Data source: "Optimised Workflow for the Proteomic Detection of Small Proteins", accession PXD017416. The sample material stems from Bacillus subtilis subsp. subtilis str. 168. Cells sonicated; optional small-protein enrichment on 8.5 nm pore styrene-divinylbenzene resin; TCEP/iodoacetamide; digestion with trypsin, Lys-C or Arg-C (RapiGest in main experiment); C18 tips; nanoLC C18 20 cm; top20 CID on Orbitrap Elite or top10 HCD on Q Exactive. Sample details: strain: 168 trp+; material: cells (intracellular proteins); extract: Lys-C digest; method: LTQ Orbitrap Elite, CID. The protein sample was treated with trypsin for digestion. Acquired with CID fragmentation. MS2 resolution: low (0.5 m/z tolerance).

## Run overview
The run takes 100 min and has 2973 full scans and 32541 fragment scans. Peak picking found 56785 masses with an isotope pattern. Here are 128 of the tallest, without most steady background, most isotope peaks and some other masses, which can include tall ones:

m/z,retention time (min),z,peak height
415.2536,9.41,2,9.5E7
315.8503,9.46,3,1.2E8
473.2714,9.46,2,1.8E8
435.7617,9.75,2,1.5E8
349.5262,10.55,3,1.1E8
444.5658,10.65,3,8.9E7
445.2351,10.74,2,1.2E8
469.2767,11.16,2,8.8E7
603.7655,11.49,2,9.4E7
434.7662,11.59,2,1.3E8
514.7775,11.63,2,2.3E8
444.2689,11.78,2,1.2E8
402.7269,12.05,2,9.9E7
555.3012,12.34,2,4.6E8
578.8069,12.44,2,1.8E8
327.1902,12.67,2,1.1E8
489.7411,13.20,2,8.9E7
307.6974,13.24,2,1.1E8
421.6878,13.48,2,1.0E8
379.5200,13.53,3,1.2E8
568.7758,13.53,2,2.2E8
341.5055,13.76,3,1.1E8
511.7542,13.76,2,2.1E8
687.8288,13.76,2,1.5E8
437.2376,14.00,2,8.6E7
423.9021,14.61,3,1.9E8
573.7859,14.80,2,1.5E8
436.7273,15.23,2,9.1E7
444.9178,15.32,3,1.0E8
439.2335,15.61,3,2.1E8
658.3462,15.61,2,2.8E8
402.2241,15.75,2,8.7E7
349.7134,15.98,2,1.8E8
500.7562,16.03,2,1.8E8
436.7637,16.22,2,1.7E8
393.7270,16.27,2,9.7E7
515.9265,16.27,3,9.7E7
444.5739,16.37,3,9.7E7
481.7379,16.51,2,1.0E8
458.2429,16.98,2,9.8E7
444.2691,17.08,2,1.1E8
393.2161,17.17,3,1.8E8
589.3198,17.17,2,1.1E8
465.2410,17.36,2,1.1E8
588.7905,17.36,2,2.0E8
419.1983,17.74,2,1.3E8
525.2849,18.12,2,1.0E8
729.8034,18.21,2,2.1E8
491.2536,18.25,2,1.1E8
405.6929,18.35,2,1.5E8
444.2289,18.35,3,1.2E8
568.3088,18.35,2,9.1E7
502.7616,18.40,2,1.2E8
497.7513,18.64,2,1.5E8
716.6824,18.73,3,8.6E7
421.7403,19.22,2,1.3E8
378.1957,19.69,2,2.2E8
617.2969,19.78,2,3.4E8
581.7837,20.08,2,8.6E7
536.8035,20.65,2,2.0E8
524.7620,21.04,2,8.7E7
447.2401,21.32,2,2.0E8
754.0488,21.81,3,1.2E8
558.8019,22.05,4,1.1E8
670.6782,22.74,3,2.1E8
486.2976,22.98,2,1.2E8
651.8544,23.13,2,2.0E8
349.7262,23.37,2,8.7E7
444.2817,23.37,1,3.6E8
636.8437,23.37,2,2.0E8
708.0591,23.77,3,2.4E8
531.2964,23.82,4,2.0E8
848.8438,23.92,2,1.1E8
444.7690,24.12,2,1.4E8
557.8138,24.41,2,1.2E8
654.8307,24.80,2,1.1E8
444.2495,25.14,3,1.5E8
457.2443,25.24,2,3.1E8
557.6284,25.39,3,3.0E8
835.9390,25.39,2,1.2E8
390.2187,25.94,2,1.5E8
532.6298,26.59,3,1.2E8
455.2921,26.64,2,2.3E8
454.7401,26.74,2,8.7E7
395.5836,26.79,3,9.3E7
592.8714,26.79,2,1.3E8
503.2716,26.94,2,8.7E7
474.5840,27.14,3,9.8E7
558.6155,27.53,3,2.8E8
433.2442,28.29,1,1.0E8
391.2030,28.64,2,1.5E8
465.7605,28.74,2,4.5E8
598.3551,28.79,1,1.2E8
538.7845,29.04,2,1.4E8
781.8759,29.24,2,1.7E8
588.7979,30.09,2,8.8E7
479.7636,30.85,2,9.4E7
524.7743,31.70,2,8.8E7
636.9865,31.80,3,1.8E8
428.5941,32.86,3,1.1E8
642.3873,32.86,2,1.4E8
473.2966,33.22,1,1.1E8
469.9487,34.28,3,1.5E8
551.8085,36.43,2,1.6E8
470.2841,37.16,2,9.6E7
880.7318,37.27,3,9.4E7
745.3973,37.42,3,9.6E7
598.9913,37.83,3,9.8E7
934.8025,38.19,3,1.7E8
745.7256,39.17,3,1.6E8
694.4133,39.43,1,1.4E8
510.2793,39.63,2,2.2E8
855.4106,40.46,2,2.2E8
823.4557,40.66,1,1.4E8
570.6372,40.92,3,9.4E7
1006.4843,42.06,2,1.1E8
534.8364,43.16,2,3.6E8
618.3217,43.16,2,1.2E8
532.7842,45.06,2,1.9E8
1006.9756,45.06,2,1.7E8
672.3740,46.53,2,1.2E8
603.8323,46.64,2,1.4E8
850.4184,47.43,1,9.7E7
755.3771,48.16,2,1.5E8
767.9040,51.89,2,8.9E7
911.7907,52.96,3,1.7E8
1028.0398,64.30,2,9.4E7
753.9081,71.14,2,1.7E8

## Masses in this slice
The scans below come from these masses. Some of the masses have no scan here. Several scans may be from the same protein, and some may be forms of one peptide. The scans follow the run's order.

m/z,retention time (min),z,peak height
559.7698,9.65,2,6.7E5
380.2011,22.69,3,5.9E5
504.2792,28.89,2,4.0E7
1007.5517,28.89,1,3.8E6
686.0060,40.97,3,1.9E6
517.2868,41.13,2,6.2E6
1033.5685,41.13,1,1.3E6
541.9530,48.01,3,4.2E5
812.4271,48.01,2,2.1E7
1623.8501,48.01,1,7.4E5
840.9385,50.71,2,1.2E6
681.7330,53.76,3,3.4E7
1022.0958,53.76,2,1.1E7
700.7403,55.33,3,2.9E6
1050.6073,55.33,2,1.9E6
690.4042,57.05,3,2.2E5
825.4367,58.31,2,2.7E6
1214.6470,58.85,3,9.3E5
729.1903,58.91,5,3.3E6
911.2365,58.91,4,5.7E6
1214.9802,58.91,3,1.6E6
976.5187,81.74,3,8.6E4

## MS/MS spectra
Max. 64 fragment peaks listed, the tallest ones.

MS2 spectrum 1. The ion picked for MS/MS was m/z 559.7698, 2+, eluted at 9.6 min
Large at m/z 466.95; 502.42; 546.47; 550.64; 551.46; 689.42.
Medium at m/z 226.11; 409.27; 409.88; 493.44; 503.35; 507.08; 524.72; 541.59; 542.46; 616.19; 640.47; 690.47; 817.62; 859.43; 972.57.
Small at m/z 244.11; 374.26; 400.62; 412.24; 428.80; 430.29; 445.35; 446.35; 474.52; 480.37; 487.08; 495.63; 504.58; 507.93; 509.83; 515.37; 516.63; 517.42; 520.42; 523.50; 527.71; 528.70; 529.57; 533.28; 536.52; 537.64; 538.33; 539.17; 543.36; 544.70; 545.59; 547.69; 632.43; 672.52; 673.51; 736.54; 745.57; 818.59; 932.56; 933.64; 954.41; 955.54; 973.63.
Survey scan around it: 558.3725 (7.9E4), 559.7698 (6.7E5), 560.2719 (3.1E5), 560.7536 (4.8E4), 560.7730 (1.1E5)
Fragment annotation:
- 374.26: y3+
- 409.27: y7++
- 412.24: b4-H2O+
- 430.29: b4+
- 466.95: y8++
- 493.44: y9-H2O++
- 502.42: y9++
- 503.35: y4+
- 550.64: p-H2O++
- 616.19: b6+
- 632.43: y5+
- 689.42: y6+
- 690.47: y6+ isotope
- 817.62: y7+
- 818.59: y7+ isotope
- 859.43: b8+
- 932.56: y8+
- 933.64: y8+ isotope
- 954.41: b9-H2O+
- 955.54: b9-NH3+
- 972.57: b9+
- 973.63: b9+ isotope
Best match: DADKGEENIK (0.99)

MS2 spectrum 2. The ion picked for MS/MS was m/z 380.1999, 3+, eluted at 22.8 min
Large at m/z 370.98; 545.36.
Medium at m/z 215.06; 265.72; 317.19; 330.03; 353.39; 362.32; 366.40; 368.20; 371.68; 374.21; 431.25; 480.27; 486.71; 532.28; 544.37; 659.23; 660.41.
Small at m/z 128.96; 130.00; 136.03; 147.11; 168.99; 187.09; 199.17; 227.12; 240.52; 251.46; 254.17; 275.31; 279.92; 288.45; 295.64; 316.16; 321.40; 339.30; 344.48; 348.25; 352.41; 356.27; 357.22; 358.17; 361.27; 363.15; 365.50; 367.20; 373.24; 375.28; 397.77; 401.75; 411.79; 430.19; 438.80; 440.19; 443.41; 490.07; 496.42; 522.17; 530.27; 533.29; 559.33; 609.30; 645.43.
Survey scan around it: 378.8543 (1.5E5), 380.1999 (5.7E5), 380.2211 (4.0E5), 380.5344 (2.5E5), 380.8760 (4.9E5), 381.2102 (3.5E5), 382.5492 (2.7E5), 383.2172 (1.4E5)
Fragment annotation:
- 136.03: immonium Y
- 147.11: y1+
- 254.17: b2+
- 265.72: b4++
- 317.19: y3+
- 330.03: b5++
- 373.24: a3+
- 374.21: p-H2O+++
- 431.25: b7-H2O++
- 480.27: y4+
- 530.27: b4+
- 609.30: y5+
- 659.23: b5+
Best match: PRFEEYGLK (0.99)

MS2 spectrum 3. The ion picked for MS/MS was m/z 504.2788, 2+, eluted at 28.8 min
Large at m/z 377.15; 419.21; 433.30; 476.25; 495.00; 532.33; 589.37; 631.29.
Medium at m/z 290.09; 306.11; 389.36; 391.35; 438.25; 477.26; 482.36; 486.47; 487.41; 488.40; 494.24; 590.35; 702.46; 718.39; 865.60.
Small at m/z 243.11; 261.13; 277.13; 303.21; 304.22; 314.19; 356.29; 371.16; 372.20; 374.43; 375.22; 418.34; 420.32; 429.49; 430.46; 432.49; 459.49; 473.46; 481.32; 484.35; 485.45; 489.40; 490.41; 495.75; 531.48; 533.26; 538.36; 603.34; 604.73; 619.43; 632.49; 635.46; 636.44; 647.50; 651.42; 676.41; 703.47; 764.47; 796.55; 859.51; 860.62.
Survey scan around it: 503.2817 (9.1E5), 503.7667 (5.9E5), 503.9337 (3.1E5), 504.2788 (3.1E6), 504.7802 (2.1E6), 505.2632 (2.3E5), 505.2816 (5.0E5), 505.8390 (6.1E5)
Fragment annotation:
- 290.09: y2+
- 306.11: b3+
- 377.15: y3+
- 419.21: b4+
- 420.32: b4+ isotope
- 433.30: y7++
- 476.25: y4+
- 477.26: y4+ isotope
- 495.00: p-H2O++
- 532.33: b5+
- 533.26: b5+ isotope
- 589.37: y5+
- 590.35: y5+ isotope
- 603.34: a6+
- 631.29: b6+
- 632.49: b6+ isotope
- 702.46: y6+
- 703.47: y6+ isotope
- 718.39: b7+
- 865.60: y7+
Best match: AAYILVSDR (0.99)

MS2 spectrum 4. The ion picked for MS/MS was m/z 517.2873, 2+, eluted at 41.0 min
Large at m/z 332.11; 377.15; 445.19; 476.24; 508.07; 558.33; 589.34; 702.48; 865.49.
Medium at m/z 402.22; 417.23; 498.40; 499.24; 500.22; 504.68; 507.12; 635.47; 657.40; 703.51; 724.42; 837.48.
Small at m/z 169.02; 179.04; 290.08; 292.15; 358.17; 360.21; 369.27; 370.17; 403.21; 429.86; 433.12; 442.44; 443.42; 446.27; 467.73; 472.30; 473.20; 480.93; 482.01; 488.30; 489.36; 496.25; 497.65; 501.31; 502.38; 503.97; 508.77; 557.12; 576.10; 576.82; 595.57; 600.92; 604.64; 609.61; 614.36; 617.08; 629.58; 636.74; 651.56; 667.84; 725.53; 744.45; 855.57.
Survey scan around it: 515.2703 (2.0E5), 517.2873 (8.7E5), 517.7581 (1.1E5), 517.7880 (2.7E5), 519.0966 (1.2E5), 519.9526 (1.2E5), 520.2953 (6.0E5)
Relative to scan 3, the neutral mass is about 26.02 Da heavier. Shared peaks include scan 3's y2+, y3+, y4+, y5+, y6+ and y7+. Moved by the same mass: that scan's b3+ to 332.11, b4+ to 445.19, b5+ to 558.33, b6+ to 657.40, b7+ to 744.45.
Fragment annotation:
- 169.02: b2+
- 290.08: y2+
- 332.11: b3+
- 360.21: y3-NH3+
- 377.15: y3+
- 417.23: a4+
- 445.19: b4+
- 446.27: b4+ isotope
- 476.24: y4+
- 508.07: p-H2O++
- 558.33: b5+
- 589.34: y5+
- 657.40: b6+
- 702.48: y6+
- 703.51: y6+ isotope
- 744.45: b7+
- 865.49: y7+
Best match: [Delta:H(2)C(2)]-AAYILVSDR (0.90)

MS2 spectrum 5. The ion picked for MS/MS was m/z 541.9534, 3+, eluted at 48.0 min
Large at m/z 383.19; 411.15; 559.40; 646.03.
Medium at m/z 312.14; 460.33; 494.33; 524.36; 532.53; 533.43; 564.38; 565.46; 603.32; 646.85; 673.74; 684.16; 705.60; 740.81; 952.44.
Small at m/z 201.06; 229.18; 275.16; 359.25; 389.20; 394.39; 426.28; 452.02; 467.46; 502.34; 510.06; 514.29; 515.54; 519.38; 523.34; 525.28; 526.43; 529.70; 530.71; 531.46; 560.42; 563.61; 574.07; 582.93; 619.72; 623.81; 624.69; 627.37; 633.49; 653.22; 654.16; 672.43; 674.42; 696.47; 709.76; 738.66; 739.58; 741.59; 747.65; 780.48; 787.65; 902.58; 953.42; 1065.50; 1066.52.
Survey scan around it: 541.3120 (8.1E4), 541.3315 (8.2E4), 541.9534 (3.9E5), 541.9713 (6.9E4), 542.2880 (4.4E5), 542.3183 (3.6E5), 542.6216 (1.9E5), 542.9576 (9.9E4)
Fragment annotation:
- 359.25: y3+
- 383.19: b4-H2O+
- 394.39: y7++
- 452.02: y8++
- 460.33: y4+
- 524.36: b10-H2O++
- 530.71: y10++
- 533.43: b10++
- 559.40: y5+
- 560.42: y5+ isotope
- 564.38: b5+
- 582.93: b11++
- 603.32: y11-H2O++
- 672.43: y6+
- 705.60: y13++
- 739.58: b14++
- 787.65: y7+
- 902.58: y8+
- 952.44: b9+
- 953.42: b9+ isotope
- 1065.50: b10+
- 1066.52: b10+ isotope
Best match: TLEGYSADDLVTVLK (0.99)

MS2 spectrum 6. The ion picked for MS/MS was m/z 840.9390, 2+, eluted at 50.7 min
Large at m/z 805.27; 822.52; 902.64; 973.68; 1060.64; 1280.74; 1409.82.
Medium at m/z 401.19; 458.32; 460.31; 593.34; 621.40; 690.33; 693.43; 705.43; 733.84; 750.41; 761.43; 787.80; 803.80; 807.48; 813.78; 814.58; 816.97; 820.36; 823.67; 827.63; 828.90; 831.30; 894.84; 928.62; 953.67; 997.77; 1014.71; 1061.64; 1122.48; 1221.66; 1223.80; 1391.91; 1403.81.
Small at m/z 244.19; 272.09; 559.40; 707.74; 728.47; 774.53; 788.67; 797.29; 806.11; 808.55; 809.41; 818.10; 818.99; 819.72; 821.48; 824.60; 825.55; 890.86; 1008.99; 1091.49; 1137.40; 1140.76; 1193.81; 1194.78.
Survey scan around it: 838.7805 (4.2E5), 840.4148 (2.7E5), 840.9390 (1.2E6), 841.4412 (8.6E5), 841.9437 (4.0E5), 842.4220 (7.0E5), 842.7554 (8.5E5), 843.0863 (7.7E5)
Fragment annotation:
- 244.19: a2+
- 401.19: b3+
- 458.32: b4+
- 460.31: y4+
- 559.40: y5+
- 593.34: a5+
- 621.40: b5+
- 690.33: b6-H2O+
- 705.43: y13++
- 761.43: b7-H2O+
- 902.64: y8+
- 973.68: y9+
- 1060.64: y10+
- 1061.64: y10+ isotope
- 1122.48: b10+
- 1221.66: b11+
- 1223.80: y11+
- 1280.74: y12+
- 1403.81: b13-H2O+
- 1409.82: y13+
Best match: [Carbamidomethyl]-TLEGYSADDLVTVLK (0.40); alternatively TLE[Carbamidomethyl]GYSADDLVTVLK (0.10)
Localization is not certain.

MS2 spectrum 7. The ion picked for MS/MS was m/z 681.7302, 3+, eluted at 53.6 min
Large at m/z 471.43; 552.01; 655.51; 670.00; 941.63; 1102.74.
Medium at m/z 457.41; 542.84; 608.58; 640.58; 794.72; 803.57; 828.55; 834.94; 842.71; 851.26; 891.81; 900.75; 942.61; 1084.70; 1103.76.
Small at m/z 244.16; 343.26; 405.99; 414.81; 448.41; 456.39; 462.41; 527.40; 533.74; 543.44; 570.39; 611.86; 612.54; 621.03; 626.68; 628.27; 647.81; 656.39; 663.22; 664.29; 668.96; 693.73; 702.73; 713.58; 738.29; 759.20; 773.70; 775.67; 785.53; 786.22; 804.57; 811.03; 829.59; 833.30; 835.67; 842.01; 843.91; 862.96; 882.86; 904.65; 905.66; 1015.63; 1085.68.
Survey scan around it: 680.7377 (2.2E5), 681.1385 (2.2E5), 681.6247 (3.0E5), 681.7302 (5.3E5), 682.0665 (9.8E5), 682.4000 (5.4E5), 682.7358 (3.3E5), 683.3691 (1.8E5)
Fragment annotation:
- 244.16: y2+
- 343.26: y3+
- 414.81: b8++
- 456.39: y4+
- 471.43: b9++
- 527.40: y5+
- 542.84: y10-H2O++
- 552.01: y10++
- 570.39: b11++
- 608.58: y11++
- 621.03: b12++
- 640.58: y6+
- 759.20: b14++
- 794.72: b15++
- 803.57: y7+
- 804.57: y7+ isotope
- 828.55: b8+
- 829.59: b8+ isotope
- 842.01: b16-H2O++
- 851.26: b16++
- 891.81: b17-H2O++
- 900.75: b17++
- 904.65: y8+
- 905.66: y8+ isotope
- 941.63: b9+
- 942.61: b9+ isotope
- 1084.70: y10-H2O+
- 1102.74: y10+
- 1103.76: y10+ isotope
Best match: DIGRSVSLLPTTYIAIVPK (0.99)

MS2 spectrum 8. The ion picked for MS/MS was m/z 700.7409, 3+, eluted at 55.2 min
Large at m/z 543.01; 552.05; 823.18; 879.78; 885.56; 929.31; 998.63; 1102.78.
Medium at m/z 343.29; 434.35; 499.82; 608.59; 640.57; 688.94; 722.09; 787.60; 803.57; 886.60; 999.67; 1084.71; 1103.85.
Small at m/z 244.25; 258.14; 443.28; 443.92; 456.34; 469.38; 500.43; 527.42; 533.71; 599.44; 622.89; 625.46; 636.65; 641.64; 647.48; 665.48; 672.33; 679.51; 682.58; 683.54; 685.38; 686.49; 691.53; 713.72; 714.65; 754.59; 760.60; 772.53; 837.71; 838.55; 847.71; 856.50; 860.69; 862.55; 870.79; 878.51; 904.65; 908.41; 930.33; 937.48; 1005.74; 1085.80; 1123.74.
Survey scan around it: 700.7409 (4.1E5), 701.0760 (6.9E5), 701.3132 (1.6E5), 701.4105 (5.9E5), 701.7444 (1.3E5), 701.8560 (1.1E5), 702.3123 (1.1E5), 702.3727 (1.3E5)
Fragment annotation:
- 244.25: y2+
- 258.14: a2+
- 343.29: y3+ or b3+
- 443.28: b8++
- 456.34: y4+
- 499.82: b9++
- 527.42: y5+
- 543.01: y10-H2O++
- 552.05: y10++
- 608.59: y11++
- 640.57: y6+ or b12-H2O++
- 685.38: b6+
- 722.09: b13-H2O++
- 772.53: b7+
- 787.60: b14++
- 803.57: y7+
- 823.18: b15++
- 879.78: y16++ or b16++
- 885.56: b8+
- 904.65: y8+
- 908.41: y17++
- 929.31: b17++
- 998.63: b9+
- 999.67: b9+ isotope
- 1005.74: y9+
- 1084.71: y10-H2O+
- 1085.80: y10-H2O+ isotope
- 1102.78: y10+
- 1103.85: y10+ isotope
Best match: [Carbamidomethyl]-DIGRSVSLLPTTYIAIVPK (0.40); alternatively D[Carbamidomethyl]IGRSVSLLPTTYIAIVPK (0.15)
Localization is not certain.

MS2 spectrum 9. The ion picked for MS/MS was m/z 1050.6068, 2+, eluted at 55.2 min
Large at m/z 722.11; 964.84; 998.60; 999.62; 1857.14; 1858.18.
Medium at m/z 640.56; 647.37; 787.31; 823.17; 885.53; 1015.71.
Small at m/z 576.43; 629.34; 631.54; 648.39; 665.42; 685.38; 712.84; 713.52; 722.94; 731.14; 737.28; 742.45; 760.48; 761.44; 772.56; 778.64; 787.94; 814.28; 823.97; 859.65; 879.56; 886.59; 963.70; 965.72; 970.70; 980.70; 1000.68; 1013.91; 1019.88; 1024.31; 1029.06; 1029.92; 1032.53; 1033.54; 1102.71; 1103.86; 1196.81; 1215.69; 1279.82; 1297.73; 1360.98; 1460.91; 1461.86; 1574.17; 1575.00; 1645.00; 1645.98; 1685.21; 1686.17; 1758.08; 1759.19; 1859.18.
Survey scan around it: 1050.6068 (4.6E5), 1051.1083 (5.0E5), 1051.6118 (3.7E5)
Against scan 7, the neutral mass is about 57.03 Da heavier. The peaks in common include scan 7's y6+ and y10+. Moved by the same mass, divided by the ion's charge: that scan's b8+ to 885.53, b9+ to 998.60, b15++ to 823.17.
Fragment annotation:
- 640.56: y6+
- 685.38: b6+
- 722.11: b13-H2O++
- 731.14: b13++
- 772.56: b7+
- 823.17: b15++
- 885.53: b8+
- 964.84: y18++
- 970.70: a9+
- 980.70: b9-H2O+
- 998.60: b9+
- 999.62: b9+ isotope
- 1102.71: y10+
- 1103.86: y10+ isotope
- 1196.81: b11+
- 1215.69: y11+
- 1279.82: b12-H2O+
- 1297.73: b12+
- 1460.91: b13+
- 1461.86: b13+ isotope
- 1645.00: b15+
- 1645.98: b15+ isotope
- 1758.08: y16+
- 1759.19: y16+ isotope
- 1857.14: b17+
- 1858.18: b17+ isotope
Best match: D[Carbamidomethyl]IGRSVSLLPTTYIAIVPK (0.50); alternatively [Carbamidomethyl]-DIGRSVSLLPTTYIAIVPK (0.25)
Localization is not certain.

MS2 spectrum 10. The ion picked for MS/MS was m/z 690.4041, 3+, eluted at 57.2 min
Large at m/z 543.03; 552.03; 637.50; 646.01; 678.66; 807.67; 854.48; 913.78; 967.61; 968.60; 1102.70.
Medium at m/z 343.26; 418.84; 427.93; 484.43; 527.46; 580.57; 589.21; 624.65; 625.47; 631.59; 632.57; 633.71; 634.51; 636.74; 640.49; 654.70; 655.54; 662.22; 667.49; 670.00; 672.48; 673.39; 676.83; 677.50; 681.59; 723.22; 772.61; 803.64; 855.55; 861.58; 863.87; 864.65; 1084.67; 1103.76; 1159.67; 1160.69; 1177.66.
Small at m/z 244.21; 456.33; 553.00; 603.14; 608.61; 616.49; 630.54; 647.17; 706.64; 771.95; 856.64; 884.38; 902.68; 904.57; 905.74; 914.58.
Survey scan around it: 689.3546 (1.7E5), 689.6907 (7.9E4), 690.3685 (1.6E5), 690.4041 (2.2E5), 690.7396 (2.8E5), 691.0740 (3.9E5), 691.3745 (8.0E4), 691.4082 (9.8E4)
Against scan 7, this peptide measures about 26.02 Da heavier. The peaks in common include that scan's y4+, y5+, y6+, y7+, y8+, y10+, y10++ and y11++. Shifted by that mass, divided by the ion's charge: that scan's b8+ to 854.48, b8++ to 427.93, b9+ to 967.61, b9++ to 484.43, b14++ to 771.95.
Fragment annotation:
- 244.21: y2+
- 343.26: y3+
- 427.93: b8++
- 456.33: y4+
- 484.43: b9++
- 527.46: y5+
- 543.03: y10-H2O++
- 552.03: y10++
- 608.61: y11++
- 640.49: y6+
- 706.64: b13-H2O++
- 771.95: b14++
- 803.64: y7+
- 807.67: b15++
- 854.48: b8+
- 855.55: b8+ isotope
- 904.57: y8+
- 913.78: b17++
- 967.61: b9+
- 968.60: b9+ isotope
- 1102.70: y10+
- 1103.76: y10+ isotope
Best match: [Delta:H(2)C(2)]-DIGRSVSLLPTTYIAIVPK (0.75)

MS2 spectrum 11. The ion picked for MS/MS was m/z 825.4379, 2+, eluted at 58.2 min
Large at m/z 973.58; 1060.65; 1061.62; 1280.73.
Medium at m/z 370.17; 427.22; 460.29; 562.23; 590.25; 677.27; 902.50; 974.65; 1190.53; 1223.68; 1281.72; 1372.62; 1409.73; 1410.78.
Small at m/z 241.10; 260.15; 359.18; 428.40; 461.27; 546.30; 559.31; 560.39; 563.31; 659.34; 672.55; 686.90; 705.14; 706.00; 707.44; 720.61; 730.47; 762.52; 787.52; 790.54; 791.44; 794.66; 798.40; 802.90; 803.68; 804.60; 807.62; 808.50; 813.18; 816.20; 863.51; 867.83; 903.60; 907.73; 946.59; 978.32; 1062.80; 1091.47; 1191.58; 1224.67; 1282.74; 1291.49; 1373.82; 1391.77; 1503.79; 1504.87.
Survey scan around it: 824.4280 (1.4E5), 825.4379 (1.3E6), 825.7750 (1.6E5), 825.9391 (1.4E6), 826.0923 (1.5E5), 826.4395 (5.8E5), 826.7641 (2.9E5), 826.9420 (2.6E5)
Compared with scan 5, the neutral mass is about 26.02 Da heavier. Recurring here: that scan's y3+, y4+, y5+, y6+, y7+ and y8+. Shifted by that mass: that scan's b5+ to 590.25, b9+ to 978.32, b10+ to 1091.47.
Fragment annotation:
- 241.10: b2+
- 260.15: y2+
- 359.18: y3+
- 370.17: b3+
- 427.22: b4+
- 428.40: b4+ isotope
- 460.29: y4+
- 461.27: y4+ isotope
- 559.31: y5+
- 562.23: a5+
- 590.25: b5+
- 659.34: b6-H2O+
- 672.55: y6+
- 677.27: b6+
- 730.47: b7-H2O+
- 787.52: y7+
- 863.51: b8+
- 902.50: y8+
- 903.60: y8+ isotope
- 973.58: y9+
- 974.65: y9+ isotope
- 978.32: b9+
- 1060.65: y10+
- 1061.62: y10+ isotope
- 1091.47: b10+
- 1190.53: b11+
- 1191.58: b11+ isotope
- 1223.68: y11+
- 1224.67: y11+ isotope
- 1280.73: y12+
- 1281.72: y12+ isotope
- 1291.49: b12+
- 1372.62: b13-H2O+
- 1373.82: b13-H2O+ isotope
- 1391.77: y13-H2O+
- 1409.73: y13+
- 1410.78: y13+ isotope
- 1503.79: b14+
Best match: [Delta:H(2)C(2)]-TLEGYSADDLVTVLK (0.80)

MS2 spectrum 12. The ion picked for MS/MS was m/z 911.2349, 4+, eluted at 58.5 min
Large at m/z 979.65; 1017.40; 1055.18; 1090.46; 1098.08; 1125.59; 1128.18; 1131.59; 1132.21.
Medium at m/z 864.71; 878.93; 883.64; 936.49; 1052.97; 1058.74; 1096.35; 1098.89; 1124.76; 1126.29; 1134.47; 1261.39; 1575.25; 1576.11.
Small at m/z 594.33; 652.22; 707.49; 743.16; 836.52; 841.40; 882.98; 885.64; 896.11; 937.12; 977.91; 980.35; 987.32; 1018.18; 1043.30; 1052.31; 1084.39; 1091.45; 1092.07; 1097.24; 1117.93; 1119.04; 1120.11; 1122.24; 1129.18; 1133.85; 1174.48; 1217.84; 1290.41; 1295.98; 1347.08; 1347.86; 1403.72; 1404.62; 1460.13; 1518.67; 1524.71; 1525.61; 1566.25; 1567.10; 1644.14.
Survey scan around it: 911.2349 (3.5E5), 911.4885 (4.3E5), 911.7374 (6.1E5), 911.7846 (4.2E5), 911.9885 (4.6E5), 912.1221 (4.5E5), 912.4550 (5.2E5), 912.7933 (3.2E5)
Fragment annotation:
- 594.33: b5+
- 707.49: b6+
- 743.16: y14++
- 836.52: b7+
- 885.64: y16++
- 936.49: y26+++
- 937.12: b17++
- 977.91: y18++
- 979.65: y27+++
- 1131.59: y31+++
- 1133.85: b31+++
- 1134.47: b20-H2O++
- 1295.98: y24++
- 1403.72: y26++
- 1524.71: y28++
Best match: IHTELIETDSTGLYDALREQVSRFSGGPVIIPK (0.90)

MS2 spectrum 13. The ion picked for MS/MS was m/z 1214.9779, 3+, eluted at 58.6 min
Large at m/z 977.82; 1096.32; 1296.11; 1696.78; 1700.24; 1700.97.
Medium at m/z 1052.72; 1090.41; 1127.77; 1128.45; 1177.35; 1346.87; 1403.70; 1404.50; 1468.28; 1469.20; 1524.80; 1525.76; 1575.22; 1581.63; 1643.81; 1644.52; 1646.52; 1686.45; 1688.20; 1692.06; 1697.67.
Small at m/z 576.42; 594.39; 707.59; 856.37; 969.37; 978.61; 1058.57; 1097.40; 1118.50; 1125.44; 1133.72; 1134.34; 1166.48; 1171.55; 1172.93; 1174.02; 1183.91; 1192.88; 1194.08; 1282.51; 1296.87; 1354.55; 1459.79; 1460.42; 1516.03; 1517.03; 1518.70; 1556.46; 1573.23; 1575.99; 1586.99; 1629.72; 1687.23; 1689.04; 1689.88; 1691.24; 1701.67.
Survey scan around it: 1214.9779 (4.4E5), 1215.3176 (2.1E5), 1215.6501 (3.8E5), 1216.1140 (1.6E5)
Fragment annotation:
- 576.42: b5-H2O+
- 594.39: b5+
- 707.59: b6+
- 977.82: y18++
- 1052.72: b9+
- 1096.32: b30+++
- 1177.35: y32+++
- 1296.11: y24++
- 1403.70: y26++
- 1460.42: b26++
- 1468.28: y27++
- 1524.80: y28++
- 1581.63: y29++
- 1586.99: b29++
- 1643.81: b30++
- 1691.24: b31-H2O++ or b31-NH3++
- 1696.78: y31++
- 1700.24: b31++
Best match: IHTELIETDSTGLYDALREQVSRFSGGPVIIPK picked at isotope +1 (0.85)

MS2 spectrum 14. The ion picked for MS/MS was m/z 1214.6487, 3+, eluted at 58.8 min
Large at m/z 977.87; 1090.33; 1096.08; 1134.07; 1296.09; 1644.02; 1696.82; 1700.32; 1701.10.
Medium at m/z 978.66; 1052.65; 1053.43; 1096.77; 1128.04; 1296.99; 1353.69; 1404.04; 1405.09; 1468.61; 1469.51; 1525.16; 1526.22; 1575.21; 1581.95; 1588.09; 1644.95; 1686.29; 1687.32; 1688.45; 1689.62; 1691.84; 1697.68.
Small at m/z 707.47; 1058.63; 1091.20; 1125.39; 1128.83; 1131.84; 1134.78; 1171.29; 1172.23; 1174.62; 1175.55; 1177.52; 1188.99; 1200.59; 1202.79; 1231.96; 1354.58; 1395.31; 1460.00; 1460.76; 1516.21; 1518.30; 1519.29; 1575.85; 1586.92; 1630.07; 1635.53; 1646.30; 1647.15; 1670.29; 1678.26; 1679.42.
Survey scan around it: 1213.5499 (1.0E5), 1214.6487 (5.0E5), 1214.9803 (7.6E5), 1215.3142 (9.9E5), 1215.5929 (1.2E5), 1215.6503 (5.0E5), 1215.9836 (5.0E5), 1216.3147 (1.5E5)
The same neutral mass as scan 12, in a different charge state and at about the same time. The peaks in common include that scan's b6+, b31+++, y18++, y24++, y26++ and y28++.
Fragment annotation:
- 707.47: b6+
- 977.87: y18++
- 1052.65: b9+
- 1096.08: b30+++
- 1134.07: b31+++
- 1296.09: y24++
- 1353.69: y25++
- 1404.04: y26++
- 1468.61: y27++
- 1525.16: y28++
- 1586.92: b29++
- 1696.82: y31++
- 1700.32: b31++
Best match: IHTELIETDSTGLYDALREQVSRFSGGPVIIPK (0.90)

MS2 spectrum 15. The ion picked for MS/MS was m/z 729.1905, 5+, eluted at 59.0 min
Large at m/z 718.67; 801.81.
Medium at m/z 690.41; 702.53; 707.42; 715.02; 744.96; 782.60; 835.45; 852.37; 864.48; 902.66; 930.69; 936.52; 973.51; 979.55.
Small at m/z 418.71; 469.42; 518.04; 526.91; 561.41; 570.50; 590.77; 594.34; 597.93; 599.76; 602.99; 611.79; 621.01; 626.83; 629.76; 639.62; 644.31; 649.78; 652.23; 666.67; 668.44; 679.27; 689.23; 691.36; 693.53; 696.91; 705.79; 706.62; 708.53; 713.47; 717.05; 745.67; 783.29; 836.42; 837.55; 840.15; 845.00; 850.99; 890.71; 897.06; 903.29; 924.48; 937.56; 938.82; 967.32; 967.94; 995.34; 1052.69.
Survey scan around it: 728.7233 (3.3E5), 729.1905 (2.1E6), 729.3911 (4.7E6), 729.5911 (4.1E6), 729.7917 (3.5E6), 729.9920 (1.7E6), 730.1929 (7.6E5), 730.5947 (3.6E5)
Same neutral mass as scan 12, at another charge and at about the same time. The peaks in common include scan 12's b5+, b6+ and y27+++.
Fragment annotation:
- 590.77: y16+++
- 594.34: b5+
- 690.41: y19+++ or b6-NH3+
- 707.42: b6+
- 708.53: b6+ isotope
- 744.96: y20+++
- 782.60: y21+++
- 801.81: y22+++
- 835.45: y23+++
- 864.48: y24+++
- 902.66: y25+++
- 979.55: y27+++
Best match: IHTELIETDSTGLYDALREQVSRFSGGPVIIPK (0.99)

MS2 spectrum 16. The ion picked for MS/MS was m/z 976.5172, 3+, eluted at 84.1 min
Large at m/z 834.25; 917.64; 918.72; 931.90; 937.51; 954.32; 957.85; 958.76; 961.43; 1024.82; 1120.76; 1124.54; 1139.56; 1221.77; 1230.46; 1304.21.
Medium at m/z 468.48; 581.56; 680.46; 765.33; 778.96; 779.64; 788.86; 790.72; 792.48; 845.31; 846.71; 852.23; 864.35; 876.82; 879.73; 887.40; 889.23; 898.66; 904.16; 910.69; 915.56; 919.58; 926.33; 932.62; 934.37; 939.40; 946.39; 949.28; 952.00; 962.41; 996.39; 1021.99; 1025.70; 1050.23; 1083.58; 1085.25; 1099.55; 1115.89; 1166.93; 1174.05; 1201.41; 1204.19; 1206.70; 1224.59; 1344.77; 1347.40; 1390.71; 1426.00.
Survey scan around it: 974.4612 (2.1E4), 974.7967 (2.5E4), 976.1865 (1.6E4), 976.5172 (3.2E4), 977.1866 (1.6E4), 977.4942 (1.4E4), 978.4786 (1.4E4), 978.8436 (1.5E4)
Fragment annotation:
- 468.48: y4+
- 581.56: y5+
- 680.46: y6+
- 779.64: y7+
- 852.23: b16++
- 887.40: b17++
- 937.51: y9+
- 952.00: b18++
- 957.85: y18++
- 1124.54: b22++
- 1174.05: b23++
- 1206.70: y12-H2O+
- 1224.59: y12+
- 1230.46: b24++
- 1347.40: b26++
- 1390.71: b27++ or y27-H2O++
Best match: KAEQANVGITFSEITLAESGTVVLFSSK picked at isotope +1 (0.40); alternatively KAEQAN[Deamidated]VGITFSEITLAESGTVVLFSSK (0.20); alternatively KAEQ[Deamidated]ANVGITFSEITLAESGTVVLFSSK (0.20)

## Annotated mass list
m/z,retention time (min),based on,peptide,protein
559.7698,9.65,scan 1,DADKGEENIK,lutC
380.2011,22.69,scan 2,PRFEEYGLK,lutC
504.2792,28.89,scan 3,AAYILVSDR,lutC
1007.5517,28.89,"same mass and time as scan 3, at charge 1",AAYILVSDR,lutC
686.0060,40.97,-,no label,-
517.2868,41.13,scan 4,[Delta:H(2)C(2)]-AAYILVSDR,lutC
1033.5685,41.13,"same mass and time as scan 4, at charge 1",[Delta:H(2)C(2)]-AAYILVSDR,lutC
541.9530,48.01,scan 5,TLEGYSADDLVTVLK,lutC
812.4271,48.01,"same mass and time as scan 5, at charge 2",TLEGYSADDLVTVLK,lutC
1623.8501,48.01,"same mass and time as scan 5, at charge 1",TLEGYSADDLVTVLK,lutC
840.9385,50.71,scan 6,[Carbamidomethyl]-TLEGYSADDLVTVLK (only a guess),"lutC, if the peptide is right"
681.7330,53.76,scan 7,DIGRSVSLLPTTYIAIVPK,lutC
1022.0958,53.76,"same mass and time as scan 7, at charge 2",DIGRSVSLLPTTYIAIVPK,lutC
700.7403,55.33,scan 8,[Carbamidomethyl]-DIGRSVSLLPTTYIAIVPK (only a guess),"lutC, if the peptide is right"
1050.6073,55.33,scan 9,D[Carbamidomethyl]IGRSVSLLPTTYIAIVPK (uncertain),"lutC, if the peptide is right"
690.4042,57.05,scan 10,[Delta:H(2)C(2)]-DIGRSVSLLPTTYIAIVPK (uncertain),"lutC, if the peptide is right"
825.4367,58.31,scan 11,[Delta:H(2)C(2)]-TLEGYSADDLVTVLK (uncertain),"lutC, if the peptide is right"
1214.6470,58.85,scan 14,IHTELIETDSTGLYDALREQVSRFSGGPVIIPK,lutC
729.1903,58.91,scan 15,IHTELIETDSTGLYDALREQVSRFSGGPVIIPK,lutC
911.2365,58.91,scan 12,IHTELIETDSTGLYDALREQVSRFSGGPVIIPK,lutC
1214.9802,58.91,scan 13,IHTELIETDSTGLYDALREQVSRFSGGPVIIPK picked at isotope +1,lutC
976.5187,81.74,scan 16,KAEQANVGITFSEITLAESGTVVLFSSK picked at isotope +1 (modification uncertain),lutC

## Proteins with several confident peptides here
- Scans 1, 2, 3, 4, 5, 7, 12, 13, 14, 15 and 16: 7 peptides of Lactate utilization protein C (lutC, O32259). These scans cover residues 42-56, 62-94, 96-104, 122-178 and 232-240 of its 240 residues. Scans 6, 8, 9, 10 and 11 may belong here too.